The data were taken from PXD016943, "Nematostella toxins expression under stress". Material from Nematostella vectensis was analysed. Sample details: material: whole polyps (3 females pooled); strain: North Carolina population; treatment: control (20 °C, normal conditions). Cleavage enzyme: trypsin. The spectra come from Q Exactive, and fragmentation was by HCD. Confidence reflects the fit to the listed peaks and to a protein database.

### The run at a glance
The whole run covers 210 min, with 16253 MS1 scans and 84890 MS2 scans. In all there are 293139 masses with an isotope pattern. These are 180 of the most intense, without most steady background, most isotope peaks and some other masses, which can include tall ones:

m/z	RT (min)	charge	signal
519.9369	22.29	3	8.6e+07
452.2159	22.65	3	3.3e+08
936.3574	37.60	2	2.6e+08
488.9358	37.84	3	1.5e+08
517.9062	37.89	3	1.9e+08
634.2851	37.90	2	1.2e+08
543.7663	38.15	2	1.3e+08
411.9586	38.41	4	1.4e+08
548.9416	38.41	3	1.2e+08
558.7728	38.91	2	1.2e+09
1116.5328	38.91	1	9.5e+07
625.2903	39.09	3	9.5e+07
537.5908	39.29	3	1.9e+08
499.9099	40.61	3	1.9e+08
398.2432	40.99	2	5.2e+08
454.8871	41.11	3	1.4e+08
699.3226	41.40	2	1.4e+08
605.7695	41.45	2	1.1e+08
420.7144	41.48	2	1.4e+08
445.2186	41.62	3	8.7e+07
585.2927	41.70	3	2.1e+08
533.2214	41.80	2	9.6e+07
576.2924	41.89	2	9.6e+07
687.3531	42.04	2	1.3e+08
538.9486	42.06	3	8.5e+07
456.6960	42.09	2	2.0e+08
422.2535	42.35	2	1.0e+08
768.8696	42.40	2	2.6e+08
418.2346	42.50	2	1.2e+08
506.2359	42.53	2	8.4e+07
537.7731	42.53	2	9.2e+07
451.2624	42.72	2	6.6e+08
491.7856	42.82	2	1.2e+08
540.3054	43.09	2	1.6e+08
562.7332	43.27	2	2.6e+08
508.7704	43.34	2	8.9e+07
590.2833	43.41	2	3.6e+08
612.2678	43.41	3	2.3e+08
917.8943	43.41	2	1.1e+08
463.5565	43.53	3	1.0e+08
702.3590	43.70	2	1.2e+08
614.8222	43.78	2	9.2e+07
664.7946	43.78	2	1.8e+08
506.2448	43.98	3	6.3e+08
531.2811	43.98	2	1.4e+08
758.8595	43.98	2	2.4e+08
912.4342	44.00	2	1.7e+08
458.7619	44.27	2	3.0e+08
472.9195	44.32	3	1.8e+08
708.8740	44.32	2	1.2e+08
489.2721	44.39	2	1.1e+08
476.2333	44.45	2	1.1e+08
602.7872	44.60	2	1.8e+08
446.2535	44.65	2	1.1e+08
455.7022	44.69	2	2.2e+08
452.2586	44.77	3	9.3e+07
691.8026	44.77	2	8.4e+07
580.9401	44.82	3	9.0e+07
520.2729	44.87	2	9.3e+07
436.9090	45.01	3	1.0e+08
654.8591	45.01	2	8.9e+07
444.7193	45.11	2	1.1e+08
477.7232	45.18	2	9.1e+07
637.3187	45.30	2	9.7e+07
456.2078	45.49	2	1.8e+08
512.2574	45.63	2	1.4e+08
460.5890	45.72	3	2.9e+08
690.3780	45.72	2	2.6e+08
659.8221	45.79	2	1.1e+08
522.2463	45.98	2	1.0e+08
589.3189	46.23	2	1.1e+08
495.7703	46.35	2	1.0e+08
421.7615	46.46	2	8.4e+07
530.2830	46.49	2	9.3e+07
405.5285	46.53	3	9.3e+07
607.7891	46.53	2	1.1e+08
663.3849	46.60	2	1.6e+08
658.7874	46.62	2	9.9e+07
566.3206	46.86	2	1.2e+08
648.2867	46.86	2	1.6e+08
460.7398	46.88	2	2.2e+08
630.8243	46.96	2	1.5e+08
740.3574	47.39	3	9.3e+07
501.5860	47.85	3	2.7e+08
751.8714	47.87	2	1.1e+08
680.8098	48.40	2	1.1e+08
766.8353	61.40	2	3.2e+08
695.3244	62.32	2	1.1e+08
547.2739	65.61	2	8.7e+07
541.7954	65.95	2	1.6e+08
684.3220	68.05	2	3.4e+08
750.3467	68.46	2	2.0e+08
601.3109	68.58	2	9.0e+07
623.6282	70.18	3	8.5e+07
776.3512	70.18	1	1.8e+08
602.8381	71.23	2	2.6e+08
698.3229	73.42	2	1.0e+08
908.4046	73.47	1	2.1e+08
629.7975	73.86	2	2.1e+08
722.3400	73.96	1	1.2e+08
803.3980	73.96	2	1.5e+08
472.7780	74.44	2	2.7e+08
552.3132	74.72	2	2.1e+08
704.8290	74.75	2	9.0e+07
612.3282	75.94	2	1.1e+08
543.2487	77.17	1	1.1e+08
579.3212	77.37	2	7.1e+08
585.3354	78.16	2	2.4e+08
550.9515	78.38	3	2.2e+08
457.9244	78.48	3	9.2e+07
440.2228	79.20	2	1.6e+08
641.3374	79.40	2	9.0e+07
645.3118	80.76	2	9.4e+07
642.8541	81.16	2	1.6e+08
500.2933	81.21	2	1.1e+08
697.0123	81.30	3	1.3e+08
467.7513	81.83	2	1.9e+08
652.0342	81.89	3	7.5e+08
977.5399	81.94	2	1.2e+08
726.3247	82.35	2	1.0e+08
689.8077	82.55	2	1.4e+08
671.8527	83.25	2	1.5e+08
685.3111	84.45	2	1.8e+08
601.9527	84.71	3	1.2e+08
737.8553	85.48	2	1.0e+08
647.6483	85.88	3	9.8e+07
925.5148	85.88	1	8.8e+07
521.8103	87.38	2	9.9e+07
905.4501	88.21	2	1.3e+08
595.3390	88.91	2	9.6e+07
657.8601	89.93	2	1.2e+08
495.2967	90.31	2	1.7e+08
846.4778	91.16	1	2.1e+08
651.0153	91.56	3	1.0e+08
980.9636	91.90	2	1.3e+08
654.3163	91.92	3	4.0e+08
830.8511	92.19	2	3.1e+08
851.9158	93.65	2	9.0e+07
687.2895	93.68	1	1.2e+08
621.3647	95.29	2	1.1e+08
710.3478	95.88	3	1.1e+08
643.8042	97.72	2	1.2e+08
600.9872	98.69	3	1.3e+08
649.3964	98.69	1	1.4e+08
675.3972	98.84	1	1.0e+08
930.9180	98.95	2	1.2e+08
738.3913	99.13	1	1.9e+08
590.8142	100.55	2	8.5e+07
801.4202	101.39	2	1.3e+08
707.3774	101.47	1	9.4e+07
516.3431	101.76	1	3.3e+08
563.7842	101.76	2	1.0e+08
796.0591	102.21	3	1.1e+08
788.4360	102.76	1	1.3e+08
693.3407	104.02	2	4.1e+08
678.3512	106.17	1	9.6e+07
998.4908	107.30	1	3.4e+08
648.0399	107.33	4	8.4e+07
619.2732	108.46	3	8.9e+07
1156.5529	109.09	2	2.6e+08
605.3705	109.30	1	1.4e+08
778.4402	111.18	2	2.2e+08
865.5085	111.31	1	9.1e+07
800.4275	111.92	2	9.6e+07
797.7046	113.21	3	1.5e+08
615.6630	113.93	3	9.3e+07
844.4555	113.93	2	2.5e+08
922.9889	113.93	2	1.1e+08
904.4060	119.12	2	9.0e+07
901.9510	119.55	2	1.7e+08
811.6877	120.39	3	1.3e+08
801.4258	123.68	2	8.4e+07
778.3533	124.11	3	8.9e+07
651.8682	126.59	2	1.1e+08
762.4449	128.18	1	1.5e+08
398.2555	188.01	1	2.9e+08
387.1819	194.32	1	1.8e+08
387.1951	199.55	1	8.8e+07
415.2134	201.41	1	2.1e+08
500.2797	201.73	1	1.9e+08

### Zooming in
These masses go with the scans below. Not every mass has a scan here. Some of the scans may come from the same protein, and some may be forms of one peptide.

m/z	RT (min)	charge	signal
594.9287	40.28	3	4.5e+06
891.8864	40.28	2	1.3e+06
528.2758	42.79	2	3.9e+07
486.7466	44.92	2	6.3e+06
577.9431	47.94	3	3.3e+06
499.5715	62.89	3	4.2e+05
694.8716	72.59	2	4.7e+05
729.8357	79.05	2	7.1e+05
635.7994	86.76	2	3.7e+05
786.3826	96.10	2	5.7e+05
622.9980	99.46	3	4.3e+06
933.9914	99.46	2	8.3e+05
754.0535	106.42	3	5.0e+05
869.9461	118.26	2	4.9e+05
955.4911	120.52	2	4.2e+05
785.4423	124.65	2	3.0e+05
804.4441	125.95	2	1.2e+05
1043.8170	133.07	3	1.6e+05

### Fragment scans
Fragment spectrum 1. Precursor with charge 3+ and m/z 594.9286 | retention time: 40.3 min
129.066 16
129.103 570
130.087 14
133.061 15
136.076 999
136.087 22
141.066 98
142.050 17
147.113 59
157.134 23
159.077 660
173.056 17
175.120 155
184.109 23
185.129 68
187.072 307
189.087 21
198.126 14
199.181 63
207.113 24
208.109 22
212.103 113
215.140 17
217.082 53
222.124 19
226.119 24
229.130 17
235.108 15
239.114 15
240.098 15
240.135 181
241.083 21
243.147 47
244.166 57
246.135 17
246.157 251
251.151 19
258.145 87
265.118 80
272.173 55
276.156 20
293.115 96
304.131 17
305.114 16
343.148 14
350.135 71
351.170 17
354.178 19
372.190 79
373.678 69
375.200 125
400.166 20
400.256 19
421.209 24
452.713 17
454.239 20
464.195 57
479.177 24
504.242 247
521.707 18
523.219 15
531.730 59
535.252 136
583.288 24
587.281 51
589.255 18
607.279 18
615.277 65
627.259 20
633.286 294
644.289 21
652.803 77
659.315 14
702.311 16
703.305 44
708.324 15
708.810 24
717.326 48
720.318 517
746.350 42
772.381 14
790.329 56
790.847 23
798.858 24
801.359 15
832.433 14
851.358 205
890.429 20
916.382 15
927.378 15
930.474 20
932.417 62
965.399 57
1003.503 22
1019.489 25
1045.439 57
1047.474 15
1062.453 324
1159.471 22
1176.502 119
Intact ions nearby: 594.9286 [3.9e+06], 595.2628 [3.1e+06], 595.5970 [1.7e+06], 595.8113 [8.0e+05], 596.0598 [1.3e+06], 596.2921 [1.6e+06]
Matches:
1) DAYEKNPNMSEEEAR (confidence 99%)
Ion assignments: 136.08 (Y immonium), 159.08 (a2), 175.12 (y1), 184.11 (int NP-CO), 187.07 (b2), 189.09 (int SE-CO), 207.11 (int AY-CO), 212.10 (int NP), 217.08 (int SE), 229.13 (y2-NH3), 235.11 (int AY), 240.14 (int EK-H2O), 243.15 (int KN), 246.16 (y2), 258.15 (int EK), 265.12 (int YE-CO), 293.12 (int YE), 350.14 (b3), 354.18 (int EKN-H2O), 372.19 (int EKN), 375.20 (y3), 421.21 (int YEK), 479.18 (b4), 504.24 (y4), 523.22 (b9-H2O²⁺), 531.73 (y9²⁺), 535.25 (int YEKN), 589.26 (precursor-NH3³⁺), 607.28 (b5), 615.28 (y5-H2O), 633.29 (y5), 644.29 (y11-NH3²⁺), 652.80 (y11²⁺), 702.31 (y6-H2O), 703.31 (b6-H2O), 708.32 (y12-H2O²⁺), 708.81 (y12-NH3²⁺), 717.33 (y12²⁺), 720.32 (y6), 790.33 (y13-NH3²⁺), 798.86 (y13²⁺), 851.36 (y7), 932.42 (b8), 965.40 (y8), 1045.44 (b9-H2O), 1062.45 (y9), 1159.47 (y10-NH3), 1176.50 (y10)

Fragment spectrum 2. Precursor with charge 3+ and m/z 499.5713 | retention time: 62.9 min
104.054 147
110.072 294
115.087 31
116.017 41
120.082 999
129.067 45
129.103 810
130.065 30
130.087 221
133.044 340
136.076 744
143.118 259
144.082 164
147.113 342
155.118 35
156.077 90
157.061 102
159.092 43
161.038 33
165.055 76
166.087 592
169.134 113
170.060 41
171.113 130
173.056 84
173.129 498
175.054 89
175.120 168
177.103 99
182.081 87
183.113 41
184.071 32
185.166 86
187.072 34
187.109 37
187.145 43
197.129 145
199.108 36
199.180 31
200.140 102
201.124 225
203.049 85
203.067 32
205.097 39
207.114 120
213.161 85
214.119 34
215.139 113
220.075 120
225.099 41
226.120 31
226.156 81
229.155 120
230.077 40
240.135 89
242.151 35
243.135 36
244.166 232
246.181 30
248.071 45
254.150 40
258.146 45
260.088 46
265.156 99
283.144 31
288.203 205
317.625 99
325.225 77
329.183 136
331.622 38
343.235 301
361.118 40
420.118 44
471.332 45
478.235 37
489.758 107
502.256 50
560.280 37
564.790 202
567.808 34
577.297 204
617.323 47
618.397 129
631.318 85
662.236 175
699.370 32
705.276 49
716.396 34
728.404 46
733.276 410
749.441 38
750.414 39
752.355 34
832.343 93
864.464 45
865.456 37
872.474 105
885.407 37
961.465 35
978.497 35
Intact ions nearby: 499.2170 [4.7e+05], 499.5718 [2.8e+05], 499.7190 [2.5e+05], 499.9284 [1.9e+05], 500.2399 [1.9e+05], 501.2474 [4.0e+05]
Matches:
1) C(cam)SDGVNDMFKPVK (confidence 99%)
Ion assignments: 104.05 (M immonium), 120.08 (F immonium), 129.10 (y1-H2O), 130.09 (y1-NH3), 133.04 (a1), 147.11 (y1), 220.08 (a2), 229.16 (y2-NH3), 246.18 (y2), 248.07 (b2), 260.09 (int SDG), 325.23 (y3-H2O), 343.24 (y3), 361.12 (int NDM), 420.12 (b4), 471.33 (y4), 489.76 (y8²⁺), 567.81 (y10²⁺), 618.40 (y5), 749.44 (y6), 864.46 (y7), 978.50 (y8)

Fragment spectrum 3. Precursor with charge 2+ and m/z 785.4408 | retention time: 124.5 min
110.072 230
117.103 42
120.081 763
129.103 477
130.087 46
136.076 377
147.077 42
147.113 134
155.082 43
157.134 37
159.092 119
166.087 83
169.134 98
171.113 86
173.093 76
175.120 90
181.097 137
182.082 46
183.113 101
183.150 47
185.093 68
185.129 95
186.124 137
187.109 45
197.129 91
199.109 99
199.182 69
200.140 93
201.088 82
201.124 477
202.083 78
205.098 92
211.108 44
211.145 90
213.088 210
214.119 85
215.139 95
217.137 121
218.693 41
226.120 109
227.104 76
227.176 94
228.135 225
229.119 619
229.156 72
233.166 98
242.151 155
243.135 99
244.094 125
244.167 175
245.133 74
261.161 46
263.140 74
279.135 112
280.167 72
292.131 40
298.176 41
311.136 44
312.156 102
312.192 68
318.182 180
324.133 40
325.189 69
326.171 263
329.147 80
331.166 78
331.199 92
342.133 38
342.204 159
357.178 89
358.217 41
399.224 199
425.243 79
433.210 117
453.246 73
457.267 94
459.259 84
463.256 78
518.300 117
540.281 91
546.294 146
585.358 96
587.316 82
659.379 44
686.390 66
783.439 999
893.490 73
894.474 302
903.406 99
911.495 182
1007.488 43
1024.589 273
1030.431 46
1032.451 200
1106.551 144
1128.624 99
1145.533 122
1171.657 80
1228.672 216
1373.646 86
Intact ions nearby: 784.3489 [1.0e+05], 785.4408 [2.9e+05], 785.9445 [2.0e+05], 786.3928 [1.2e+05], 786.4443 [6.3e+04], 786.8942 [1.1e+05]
Matches:
1) DLLGFLQPVQQSPK (confidence 99%)
Ion assignments: 120.08 (F immonium), 129.10 (y1-H2O), 130.09 (y1-NH3), 147.11 (y1), 201.12 (a2), 211.11 (b2-H2O), 229.12 (b2), 244.17 (y2), 318.18 (int LGF), 325.19 (int QPV), 331.20 (y3), 342.20 (b3), 399.22 (b4), 453.25 (int QPVQ), 459.26 (y4), 518.30 (a5), 540.28 (int PVQQS), 546.29 (b5), 587.32 (y5), 659.38 (b6), 686.39 (y6), 783.44 (y7), 893.49 (y8-H2O), 894.47 (y8-NH3), 911.50 (y8), 1024.59 (y9), 1171.66 (y10), 1228.67 (y11)

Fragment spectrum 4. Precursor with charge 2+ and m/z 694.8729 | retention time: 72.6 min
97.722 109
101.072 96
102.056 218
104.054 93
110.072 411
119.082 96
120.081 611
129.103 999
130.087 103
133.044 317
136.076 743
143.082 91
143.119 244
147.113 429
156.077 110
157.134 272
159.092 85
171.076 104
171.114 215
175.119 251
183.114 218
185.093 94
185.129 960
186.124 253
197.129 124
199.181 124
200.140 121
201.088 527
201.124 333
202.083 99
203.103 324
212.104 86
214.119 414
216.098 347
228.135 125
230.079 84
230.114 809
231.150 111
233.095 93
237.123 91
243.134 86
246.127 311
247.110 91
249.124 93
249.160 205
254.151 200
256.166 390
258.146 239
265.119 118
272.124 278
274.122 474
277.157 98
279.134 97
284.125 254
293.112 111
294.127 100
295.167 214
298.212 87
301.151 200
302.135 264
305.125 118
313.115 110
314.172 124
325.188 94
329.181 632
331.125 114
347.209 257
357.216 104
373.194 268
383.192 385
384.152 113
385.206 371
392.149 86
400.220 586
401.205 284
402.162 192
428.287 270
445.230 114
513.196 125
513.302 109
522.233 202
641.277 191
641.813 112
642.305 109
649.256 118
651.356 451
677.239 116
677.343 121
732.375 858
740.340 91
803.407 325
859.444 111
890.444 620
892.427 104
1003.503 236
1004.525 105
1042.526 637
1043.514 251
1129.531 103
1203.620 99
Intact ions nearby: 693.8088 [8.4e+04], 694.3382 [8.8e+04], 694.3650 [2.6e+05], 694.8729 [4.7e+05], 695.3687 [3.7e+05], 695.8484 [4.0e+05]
Matches:
1) KAFPC(cam)LDEPALK (confidence 90%)
Ion assignments: 102.06 (E immonium), 120.08 (F immonium), 129.10 (y1-H2O), 130.09 (y1-NH3), 133.04 (C(cam) immonium), 147.11 (y1), 183.11 (b2-NH3), 200.14 (b2), 347.21 (b3), 428.29 (y4), 1042.53 (y9), 1129.53 (b10)

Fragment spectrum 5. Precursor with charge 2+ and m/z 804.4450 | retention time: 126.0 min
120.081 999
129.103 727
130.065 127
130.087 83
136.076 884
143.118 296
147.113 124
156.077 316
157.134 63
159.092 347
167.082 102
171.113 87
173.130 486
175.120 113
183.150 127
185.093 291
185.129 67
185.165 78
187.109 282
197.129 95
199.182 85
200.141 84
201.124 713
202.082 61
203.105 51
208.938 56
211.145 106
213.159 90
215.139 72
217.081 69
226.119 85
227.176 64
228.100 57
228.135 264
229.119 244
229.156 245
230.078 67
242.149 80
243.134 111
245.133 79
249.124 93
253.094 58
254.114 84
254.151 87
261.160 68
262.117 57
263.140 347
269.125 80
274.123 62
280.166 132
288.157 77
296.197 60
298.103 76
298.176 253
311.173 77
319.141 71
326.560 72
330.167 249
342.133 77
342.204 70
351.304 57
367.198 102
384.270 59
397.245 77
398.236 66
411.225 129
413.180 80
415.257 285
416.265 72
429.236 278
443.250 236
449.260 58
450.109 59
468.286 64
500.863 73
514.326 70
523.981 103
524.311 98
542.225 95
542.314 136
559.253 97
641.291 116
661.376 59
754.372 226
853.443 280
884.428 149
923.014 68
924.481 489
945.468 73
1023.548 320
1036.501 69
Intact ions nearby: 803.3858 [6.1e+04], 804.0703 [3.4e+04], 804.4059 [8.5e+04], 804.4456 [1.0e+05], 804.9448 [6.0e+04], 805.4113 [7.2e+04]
Matches:
1) SLSPSLVAVLVEEGAH (confidence 99%)
Ion assignments: 156.08 (y1), 173.13 (a2), 201.12 (b2), 280.17 (int LSP-H2O), 288.16 (b3), 298.18 (int LSP), 342.20 (int LVE), 367.20 (b4-H2O), 397.25 (int PSLV), 413.18 (y4), 468.29 (int PSLVA), 542.23 (y5), 641.29 (y6), 754.37 (y7), 853.44 (y8), 924.48 (y9), 1023.55 (y10)

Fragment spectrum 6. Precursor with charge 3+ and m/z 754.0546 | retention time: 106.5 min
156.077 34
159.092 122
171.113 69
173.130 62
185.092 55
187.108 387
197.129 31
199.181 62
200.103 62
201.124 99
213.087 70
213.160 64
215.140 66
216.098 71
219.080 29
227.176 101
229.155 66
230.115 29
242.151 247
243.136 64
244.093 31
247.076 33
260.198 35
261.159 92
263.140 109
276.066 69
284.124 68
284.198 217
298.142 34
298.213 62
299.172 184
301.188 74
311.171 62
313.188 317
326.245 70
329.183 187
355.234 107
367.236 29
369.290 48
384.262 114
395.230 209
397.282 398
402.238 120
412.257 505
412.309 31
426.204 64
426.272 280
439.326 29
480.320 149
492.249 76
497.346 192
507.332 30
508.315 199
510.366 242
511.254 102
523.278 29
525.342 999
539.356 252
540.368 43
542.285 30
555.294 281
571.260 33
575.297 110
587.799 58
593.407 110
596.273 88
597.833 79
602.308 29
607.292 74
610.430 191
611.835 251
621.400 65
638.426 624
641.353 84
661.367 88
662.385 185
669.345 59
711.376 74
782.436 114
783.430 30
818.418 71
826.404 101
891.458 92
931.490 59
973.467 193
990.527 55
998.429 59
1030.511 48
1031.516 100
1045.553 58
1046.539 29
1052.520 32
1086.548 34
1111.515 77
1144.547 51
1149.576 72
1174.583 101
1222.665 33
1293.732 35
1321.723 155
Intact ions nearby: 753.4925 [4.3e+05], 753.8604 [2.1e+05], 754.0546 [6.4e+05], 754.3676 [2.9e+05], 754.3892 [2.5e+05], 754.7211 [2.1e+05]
Matches:
1) VAVNHPAEINEIFDSISYNK (confidence 90%)
Ion assignments: 171.11 (b2), 261.16 (y2), 511.25 (y4), 523.28 (b10²⁺), 587.80 (b11²⁺), 711.38 (y6), 818.42 (b8), 826.40 (y7), 931.49 (b9), 973.47 (y8), 1045.55 (b10), 1086.55 (y9), 1174.58 (b11)

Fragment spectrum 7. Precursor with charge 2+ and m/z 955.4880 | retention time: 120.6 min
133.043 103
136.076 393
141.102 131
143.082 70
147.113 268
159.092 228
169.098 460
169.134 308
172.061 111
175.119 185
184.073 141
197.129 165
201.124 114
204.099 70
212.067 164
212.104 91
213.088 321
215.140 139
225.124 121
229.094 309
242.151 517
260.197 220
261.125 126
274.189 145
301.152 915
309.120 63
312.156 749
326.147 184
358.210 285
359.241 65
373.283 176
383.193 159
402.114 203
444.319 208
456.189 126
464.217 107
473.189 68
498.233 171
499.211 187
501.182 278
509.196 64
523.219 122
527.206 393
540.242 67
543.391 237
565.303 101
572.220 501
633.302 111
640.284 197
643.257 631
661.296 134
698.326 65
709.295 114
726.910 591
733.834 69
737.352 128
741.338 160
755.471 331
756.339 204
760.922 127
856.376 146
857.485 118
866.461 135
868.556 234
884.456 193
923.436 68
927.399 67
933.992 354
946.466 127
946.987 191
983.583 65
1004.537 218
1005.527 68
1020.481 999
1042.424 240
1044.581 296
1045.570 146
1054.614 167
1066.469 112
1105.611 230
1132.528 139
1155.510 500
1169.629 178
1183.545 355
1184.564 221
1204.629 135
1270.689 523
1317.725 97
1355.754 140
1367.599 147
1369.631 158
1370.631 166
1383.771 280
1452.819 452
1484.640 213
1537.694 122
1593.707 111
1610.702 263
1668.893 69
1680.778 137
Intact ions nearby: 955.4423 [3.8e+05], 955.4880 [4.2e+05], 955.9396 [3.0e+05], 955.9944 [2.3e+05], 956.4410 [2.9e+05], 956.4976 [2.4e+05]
Matches:
1) (carb)-VC(cam)SHLTDADLPDVALLK (confidence 85%)
Ion assignments: 133.04 (C(cam) immonium), 143.08 (b1), 147.11 (y1), 260.20 (y2), 312.16 (int PDV), 373.28 (y3), 383.19 (int PDVA), 444.32 (y4), 499.21 (a4), 509.20 (b4-H2O), 527.21 (b4), 543.39 (y5), 640.28 (b5), 733.83 (b13²⁺), 741.34 (b6), 755.47 (y7), 760.92 (y14²⁺), 856.38 (b7), 868.56 (y8), 884.46 (y16²⁺), 927.40 (b8), 946.47 (precursor-H2O²⁺), 946.99 (precursor-NH3²⁺), 983.58 (y9), 1042.42 (b9), 1054.61 (y10), 1155.51 (b10), 1169.63 (y11), 1270.69 (y12), 1367.60 (b12), 1383.77 (y13), 1537.69 (b14)

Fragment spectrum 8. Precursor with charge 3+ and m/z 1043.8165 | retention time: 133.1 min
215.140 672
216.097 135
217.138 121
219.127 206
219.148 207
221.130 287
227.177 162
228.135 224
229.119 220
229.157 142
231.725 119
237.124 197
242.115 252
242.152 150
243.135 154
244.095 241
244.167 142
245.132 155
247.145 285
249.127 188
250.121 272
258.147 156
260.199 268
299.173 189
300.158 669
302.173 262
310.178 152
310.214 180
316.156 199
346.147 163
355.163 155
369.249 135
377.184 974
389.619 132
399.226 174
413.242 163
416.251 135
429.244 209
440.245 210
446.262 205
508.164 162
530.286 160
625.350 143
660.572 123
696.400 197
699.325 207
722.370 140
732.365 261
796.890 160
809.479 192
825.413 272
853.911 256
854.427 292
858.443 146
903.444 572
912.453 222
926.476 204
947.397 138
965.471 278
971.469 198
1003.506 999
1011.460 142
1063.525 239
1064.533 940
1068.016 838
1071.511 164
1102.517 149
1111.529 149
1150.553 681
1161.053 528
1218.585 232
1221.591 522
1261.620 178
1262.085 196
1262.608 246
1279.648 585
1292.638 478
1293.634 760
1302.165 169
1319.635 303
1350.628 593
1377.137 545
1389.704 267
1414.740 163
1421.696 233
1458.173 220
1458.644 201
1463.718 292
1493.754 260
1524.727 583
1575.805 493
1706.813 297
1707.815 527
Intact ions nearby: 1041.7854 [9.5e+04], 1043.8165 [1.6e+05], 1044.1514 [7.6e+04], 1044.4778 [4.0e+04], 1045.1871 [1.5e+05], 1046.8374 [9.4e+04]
Matches:
1) VNYDDSNWESLVNELEASHTTFTVSDR picked at isotope +1 (confidence 55%)
2) VNYDDSN(deam)WESLVNELEASHTTFTVSDR (confidence 30%)
Ion assignments, assuming the first: 377.18 (b3), 732.37 (y13²⁺), 796.89 (y14²⁺), 825.41 (y7), 853.91 (y15²⁺), 903.44 (y16²⁺), 926.48 (y8), 1003.51 (y18²⁺), 1063.53 (y9), 1064.53 (y9 isotope), 1068.02 (y19²⁺), 1150.55 (y10), 1161.05 (y20²⁺), 1221.59 (y11), 1261.62 (y22²⁺), 1350.63 (y12), 1458.17 (y25²⁺), 1463.72 (y13), 1706.81 (y15), 1707.82 (y15 isotope)

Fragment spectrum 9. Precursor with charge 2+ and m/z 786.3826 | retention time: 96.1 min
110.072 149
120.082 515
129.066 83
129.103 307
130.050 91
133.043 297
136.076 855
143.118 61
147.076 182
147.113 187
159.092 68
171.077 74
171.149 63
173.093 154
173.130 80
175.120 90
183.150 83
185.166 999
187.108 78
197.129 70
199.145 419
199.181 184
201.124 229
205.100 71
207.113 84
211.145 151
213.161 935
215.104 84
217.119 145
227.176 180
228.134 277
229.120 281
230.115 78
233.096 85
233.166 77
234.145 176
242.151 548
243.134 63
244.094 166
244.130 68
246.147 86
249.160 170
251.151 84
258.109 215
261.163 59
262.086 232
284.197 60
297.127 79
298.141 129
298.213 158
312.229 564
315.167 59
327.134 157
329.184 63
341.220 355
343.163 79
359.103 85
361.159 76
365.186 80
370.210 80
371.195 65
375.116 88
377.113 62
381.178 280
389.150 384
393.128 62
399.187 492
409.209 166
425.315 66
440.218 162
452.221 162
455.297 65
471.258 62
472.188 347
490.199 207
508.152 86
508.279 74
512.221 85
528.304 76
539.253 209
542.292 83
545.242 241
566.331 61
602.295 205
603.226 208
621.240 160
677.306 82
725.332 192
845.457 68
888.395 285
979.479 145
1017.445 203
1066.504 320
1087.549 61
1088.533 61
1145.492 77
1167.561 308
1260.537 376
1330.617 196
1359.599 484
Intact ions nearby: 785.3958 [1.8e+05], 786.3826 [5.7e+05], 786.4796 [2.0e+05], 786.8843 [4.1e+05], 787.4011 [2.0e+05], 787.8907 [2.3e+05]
Matches:
1) LVVDQEYWSSMSK (confidence 99%)
Ion assignments: 129.10 (y1-H2O), 136.08 (Y immonium), 147.11 (y1), 159.09 (W immonium), 185.17 (a2), 213.16 (b2), 217.12 (y2-NH3), 234.15 (y2), 312.23 (b3), 343.16 (int VDQ), 365.19 (y3), 452.22 (y4), 539.25 (y5), 725.33 (y6), 888.40 (y7), 1017.45 (y8), 1145.49 (y9), 1260.54 (y10), 1359.60 (y11)

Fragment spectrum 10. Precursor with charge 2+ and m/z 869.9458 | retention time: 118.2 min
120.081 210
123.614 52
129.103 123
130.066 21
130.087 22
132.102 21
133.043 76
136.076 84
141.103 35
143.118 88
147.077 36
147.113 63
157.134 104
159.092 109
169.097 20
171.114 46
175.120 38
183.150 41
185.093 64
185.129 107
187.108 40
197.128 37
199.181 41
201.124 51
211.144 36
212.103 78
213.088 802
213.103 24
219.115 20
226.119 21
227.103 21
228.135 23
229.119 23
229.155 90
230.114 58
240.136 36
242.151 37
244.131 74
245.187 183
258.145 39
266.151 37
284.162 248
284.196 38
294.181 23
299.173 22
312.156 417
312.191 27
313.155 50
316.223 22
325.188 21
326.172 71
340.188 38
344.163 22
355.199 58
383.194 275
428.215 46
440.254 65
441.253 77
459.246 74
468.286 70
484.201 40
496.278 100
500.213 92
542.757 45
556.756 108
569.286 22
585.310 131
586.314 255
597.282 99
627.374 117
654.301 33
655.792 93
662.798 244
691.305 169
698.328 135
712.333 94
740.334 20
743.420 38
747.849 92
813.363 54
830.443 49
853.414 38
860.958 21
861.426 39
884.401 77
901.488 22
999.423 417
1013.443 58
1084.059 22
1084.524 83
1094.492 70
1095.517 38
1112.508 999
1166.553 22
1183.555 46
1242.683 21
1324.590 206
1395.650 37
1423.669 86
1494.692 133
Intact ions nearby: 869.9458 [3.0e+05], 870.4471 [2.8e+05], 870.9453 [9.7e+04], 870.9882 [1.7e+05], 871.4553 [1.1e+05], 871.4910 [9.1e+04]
Matches:
1) VC(cam)SHLTDADLPDVALL (confidence 98%)
Ion assignments: 132.10 (y1), 133.04 (C(cam) immonium), 245.19 (y2), 284.20 (int VAL), 312.16 (int PDV), 316.22 (y3), 326.17 (int DLP), 383.19 (int PDVA), 484.20 (b4), 496.28 (int PDVAL), 500.21 (b9²⁺), 556.76 (b10²⁺), 569.29 (a5), 597.28 (b5), 627.37 (y6), 662.80 (b12²⁺), 698.33 (b6), 712.33 (b13²⁺), 747.85 (b14²⁺), 813.36 (b7), 861.43 (precursor-NH3²⁺), 884.40 (b8), 999.42 (b9), 1094.49 (b10-H2O), 1112.51 (b10), 1324.59 (b12), 1423.67 (b13), 1494.69 (b14)

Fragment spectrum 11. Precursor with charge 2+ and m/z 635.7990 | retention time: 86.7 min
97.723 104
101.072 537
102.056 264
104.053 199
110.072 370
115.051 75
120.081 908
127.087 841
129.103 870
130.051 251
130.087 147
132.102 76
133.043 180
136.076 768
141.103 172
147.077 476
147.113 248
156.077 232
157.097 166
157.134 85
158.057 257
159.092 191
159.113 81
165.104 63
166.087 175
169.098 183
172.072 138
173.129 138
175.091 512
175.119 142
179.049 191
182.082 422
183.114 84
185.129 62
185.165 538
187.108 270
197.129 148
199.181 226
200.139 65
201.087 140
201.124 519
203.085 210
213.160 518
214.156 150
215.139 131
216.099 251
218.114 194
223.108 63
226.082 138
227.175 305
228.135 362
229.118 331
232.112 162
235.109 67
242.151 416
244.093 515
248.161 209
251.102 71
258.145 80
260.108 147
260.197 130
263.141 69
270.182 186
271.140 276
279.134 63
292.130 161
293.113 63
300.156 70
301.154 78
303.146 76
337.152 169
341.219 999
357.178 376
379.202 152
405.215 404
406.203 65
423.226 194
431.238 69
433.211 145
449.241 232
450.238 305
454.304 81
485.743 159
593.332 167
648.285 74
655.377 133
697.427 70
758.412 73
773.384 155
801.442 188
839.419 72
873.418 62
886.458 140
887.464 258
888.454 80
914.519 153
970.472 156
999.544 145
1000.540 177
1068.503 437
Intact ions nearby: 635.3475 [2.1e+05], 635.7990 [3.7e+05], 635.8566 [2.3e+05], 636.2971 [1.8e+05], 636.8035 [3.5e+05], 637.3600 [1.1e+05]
Matches:
1) AMGGDEFIAMTK (confidence 99%)
Ion assignments: 102.06 (E immonium), 104.05 (M immonium), 120.08 (F immonium), 129.10 (y1-H2O), 130.09 (y1-NH3), 147.11 (y1), 175.09 (a2), 203.09 (b2), 232.11 (a3), 248.16 (y2), 260.11 (b3), 379.20 (y3), 433.21 (y4-NH3), 450.24 (y4), 1068.50 (y10)

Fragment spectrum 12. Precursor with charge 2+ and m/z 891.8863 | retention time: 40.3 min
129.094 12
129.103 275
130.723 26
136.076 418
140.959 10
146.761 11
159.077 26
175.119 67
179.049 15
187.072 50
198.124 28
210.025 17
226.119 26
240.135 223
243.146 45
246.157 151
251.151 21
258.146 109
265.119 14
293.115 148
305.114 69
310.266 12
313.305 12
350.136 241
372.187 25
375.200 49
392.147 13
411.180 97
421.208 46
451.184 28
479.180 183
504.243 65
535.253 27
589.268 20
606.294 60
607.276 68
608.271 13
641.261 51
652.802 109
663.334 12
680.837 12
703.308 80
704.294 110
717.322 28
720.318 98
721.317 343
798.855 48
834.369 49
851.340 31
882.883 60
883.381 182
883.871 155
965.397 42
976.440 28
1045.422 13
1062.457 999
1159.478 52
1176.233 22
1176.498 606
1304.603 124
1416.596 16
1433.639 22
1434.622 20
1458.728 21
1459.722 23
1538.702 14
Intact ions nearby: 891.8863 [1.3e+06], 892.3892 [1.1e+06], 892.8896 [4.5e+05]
Same neutral mass as scan 1, at another charge and at about the same time. The peaks in common include scan 1's y4, y6, y8, y9, y10, y11²⁺, y12²⁺ and y13²⁺.
Matches:
1) DAYEKNPNMSEEEAR (confidence 99%)
Ion assignments: 136.08 (Y immonium), 159.08 (a2), 175.12 (y1), 187.07 (b2), 240.14 (int EK-H2O), 243.15 (int KN), 246.16 (y2), 258.15 (int EK), 265.12 (int YE-CO), 293.12 (int YE), 350.14 (b3), 372.19 (int EKN), 375.20 (y3), 421.21 (int YEK), 451.18 (a4), 479.18 (b4), 504.24 (y4), 535.25 (int YEKN), 589.27 (b5-H2O), 607.28 (b5), 652.80 (y11²⁺), 703.31 (b6-H2O), 704.29 (b6-NH3), 717.32 (y12²⁺), 720.32 (y6), 721.32 (b6), 798.86 (y13²⁺), 834.37 (y14²⁺), 882.88 (precursor-H2O²⁺), 883.38 (precursor-NH3²⁺), 965.40 (y8), 1062.46 (y9), 1159.48 (y10-NH3), 1176.50 (y10), 1304.60 (y11), 1433.64 (y12)

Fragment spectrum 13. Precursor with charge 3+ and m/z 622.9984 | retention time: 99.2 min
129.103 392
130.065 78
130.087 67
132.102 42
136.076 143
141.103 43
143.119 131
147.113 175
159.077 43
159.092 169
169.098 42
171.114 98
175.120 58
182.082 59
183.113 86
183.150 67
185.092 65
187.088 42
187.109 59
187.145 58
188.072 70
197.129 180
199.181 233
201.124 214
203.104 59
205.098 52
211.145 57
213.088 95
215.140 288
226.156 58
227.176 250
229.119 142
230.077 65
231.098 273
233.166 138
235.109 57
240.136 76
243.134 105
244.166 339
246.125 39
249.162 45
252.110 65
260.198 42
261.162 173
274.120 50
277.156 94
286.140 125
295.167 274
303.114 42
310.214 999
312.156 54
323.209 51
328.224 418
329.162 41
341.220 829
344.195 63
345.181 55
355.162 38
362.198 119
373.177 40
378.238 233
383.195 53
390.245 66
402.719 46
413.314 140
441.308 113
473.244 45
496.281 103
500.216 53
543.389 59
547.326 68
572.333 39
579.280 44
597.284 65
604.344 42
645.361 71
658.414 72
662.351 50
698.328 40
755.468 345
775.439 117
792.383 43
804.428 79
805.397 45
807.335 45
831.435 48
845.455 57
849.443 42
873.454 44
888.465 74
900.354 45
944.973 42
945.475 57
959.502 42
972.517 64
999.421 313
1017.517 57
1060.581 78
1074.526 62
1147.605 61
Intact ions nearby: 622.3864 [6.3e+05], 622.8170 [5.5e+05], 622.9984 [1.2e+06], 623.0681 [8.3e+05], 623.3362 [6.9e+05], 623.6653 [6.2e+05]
Relative to scan 7, the neutral mass is about 42.99 Da lighter. Recurring here: that scan's y1, y2, y5 and y7. Shifted by that mass: that scan's b5 to 597.28, b9 to 999.42.
Matches:
1) VC(cam)SHLTDADLPDVALLK (confidence 90%)
Ion assignments: 129.10 (y1-H2O), 130.09 (y1-NH3), 147.11 (y1), 187.15 (y3²⁺), 260.20 (y2), 378.24 (y7²⁺), 500.22 (b9²⁺), 543.39 (y5), 597.28 (b5), 658.41 (y6), 698.33 (b6), 755.47 (y7), 999.42 (b9)

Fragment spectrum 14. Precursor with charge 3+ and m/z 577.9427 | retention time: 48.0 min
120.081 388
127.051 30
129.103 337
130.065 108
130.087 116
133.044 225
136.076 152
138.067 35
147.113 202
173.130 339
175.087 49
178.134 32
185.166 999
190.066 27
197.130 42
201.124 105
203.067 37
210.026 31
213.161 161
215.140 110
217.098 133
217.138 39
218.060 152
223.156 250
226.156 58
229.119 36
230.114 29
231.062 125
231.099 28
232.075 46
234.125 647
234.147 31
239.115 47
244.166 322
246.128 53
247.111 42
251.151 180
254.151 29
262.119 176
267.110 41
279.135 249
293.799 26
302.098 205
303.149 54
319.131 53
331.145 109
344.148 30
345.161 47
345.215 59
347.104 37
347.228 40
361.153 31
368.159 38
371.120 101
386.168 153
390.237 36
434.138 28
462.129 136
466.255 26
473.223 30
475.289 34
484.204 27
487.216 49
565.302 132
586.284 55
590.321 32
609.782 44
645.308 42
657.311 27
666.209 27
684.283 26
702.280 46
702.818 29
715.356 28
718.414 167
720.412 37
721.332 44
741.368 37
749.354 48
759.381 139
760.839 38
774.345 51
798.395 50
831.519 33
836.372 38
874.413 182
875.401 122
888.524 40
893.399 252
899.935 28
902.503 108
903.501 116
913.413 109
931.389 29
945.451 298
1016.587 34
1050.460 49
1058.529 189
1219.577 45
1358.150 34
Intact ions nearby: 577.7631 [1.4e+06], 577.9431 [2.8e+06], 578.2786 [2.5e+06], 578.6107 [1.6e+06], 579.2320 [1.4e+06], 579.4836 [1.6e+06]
Matches:
1) VIDDAC(cam)LADGHGYTPK (confidence 99%)
Ion assignments: 129.10 (y1-H2O), 130.09 (y1-NH3), 133.04 (C(cam) immonium), 136.08 (Y immonium), 147.11 (y1), 185.17 (a2), 213.16 (b2), 226.16 (y2-H2O), 244.17 (y2), 246.13 (y4-NH3²⁺), 302.10 (int DDA), 344.15 (int IDD), 345.16 (int AC(cam)L), 345.22 (y3), 347.10 (int DAC(cam)), 462.13 (int DDAC(cam)), 473.22 (y9²⁺), 565.30 (y5), 609.78 (y11²⁺), 645.31 (y12²⁺), 702.82 (y13²⁺), 741.37 (y7-H2O), 759.38 (y7), 874.41 (y8), 945.45 (y9), 1058.53 (y10)

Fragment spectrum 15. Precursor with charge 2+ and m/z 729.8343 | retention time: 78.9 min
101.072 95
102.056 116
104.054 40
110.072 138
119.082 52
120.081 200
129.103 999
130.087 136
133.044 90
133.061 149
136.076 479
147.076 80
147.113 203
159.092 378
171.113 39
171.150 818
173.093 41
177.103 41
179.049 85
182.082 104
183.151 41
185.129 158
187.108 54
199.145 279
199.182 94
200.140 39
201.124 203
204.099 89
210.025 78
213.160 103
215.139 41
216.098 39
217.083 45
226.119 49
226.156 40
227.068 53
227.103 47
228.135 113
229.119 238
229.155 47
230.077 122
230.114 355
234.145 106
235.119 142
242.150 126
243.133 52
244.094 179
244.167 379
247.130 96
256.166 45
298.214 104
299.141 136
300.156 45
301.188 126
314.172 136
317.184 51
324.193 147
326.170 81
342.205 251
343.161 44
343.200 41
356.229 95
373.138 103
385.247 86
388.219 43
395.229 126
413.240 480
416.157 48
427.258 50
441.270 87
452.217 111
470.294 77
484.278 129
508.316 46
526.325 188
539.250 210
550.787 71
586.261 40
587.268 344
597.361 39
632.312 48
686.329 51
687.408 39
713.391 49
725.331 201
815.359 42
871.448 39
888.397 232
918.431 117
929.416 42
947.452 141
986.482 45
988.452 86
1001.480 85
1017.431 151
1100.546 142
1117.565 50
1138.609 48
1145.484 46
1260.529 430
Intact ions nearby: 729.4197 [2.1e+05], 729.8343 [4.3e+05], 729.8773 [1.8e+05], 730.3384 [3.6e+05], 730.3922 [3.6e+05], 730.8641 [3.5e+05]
Against scan 9, the neutral mass is about 113.10 Da lighter. The peaks in common include scan 9's y2, y4, y5, y6, y7, y8, y9 and y10.
Matches:
1) VVDQEYWSSMSK (confidence 99%)
Ion assignments: 101.07 (Q immonium), 102.06 (E immonium), 104.05 (M immonium), 129.10 (y1-H2O), 130.09 (y1-NH3), 136.08 (Y immonium), 147.11 (y1), 159.09 (W immonium), 171.15 (a2), 199.15 (b2), 234.15 (y2), 314.17 (b3), 343.16 (int VDQ), 373.14 (int DQE), 452.22 (y4), 539.25 (y5), 725.33 (y6), 888.40 (y7), 1017.43 (y8), 1145.48 (y9), 1260.53 (y10)

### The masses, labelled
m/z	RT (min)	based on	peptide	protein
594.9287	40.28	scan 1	DAYEKNPNMSEEEAR	Proteasome subunit beta (A7S7D6)
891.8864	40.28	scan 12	DAYEKNPNMSEEEAR	Proteasome subunit beta (A7S7D6)
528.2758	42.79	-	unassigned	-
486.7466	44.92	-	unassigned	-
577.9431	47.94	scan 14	VIDDAC(cam)LADGHGYTPK	Proteasome subunit beta (A7S7D6)
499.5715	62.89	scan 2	C(cam)SDGVNDMFKPVK	Lysosomal Pro-X carboxypeptidase (A7SJW1)
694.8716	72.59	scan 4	KAFPC(cam)LDEPALK	Aminopeptidase (A7RL33)
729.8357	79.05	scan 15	VVDQEYWSSMSK	TLDc domain-containing protein (A7T3A5)
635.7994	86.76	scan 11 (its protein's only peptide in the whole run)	AMGGDEFIAMTK	Prenylcysteine lyase domain-containing protein (A7S5I0) (rests on one peptide)
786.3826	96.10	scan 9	LVVDQEYWSSMSK	TLDc domain-containing protein (A7T3A5)
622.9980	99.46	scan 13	VC(cam)SHLTDADLPDVALLK	Lysosomal Pro-X carboxypeptidase (A7SJW1)
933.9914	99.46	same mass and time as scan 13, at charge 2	VC(cam)SHLTDADLPDVALLK	Lysosomal Pro-X carboxypeptidase (A7SJW1)
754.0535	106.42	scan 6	VAVNHPAEINEIFDSISYNK	Aminopeptidase (A7RL33)
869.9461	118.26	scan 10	VC(cam)SHLTDADLPDVALL	Lysosomal Pro-X carboxypeptidase (A7SJW1)
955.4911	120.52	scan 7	(carb)-VC(cam)SHLTDADLPDVALLK	Lysosomal Pro-X carboxypeptidase (A7SJW1)
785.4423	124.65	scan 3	DLLGFLQPVQQSPK	TLDc domain-containing protein (A7T3A5)
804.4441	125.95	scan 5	SLSPSLVAVLVEEGAH	Lysosomal Pro-X carboxypeptidase (A7SJW1)
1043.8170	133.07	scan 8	VNYDDSNWESLVNELEASHTTFTVSDR picked at isotope +1 (uncertain)	Aminopeptidase (A7RL33)

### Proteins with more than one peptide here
- Scans 1, 12 and 14: 2 peptides of Proteasome subunit beta (NEMVEDRAFT_v1g167347, A7S7D6). These scans cover residues 114-129 and 195-209 of its 262 residues.
- Scans 2, 5, 7, 10 and 13: 4 peptides of Lysosomal Pro-X carboxypeptidase (NEMVEDRAFT_v1g120931, A7SJW1). These scans cover residues 254-270, 317-329 and 385-400 of its 436 residues.
- Scans 3, 9 and 15: 3 peptides of TLDc domain-containing protein (NEMVEDRAFT_v1g221736, A7T3A5). These scans cover residues 118-130 and 166-179 of its 339 residues.
- Scans 4, 6 and 8: 3 peptides of Aminopeptidase (NEMVEDRAFT_v1g179195, A7RL33). These scans cover residues 224-235, 456-475 and 623-649 of its 975 residues.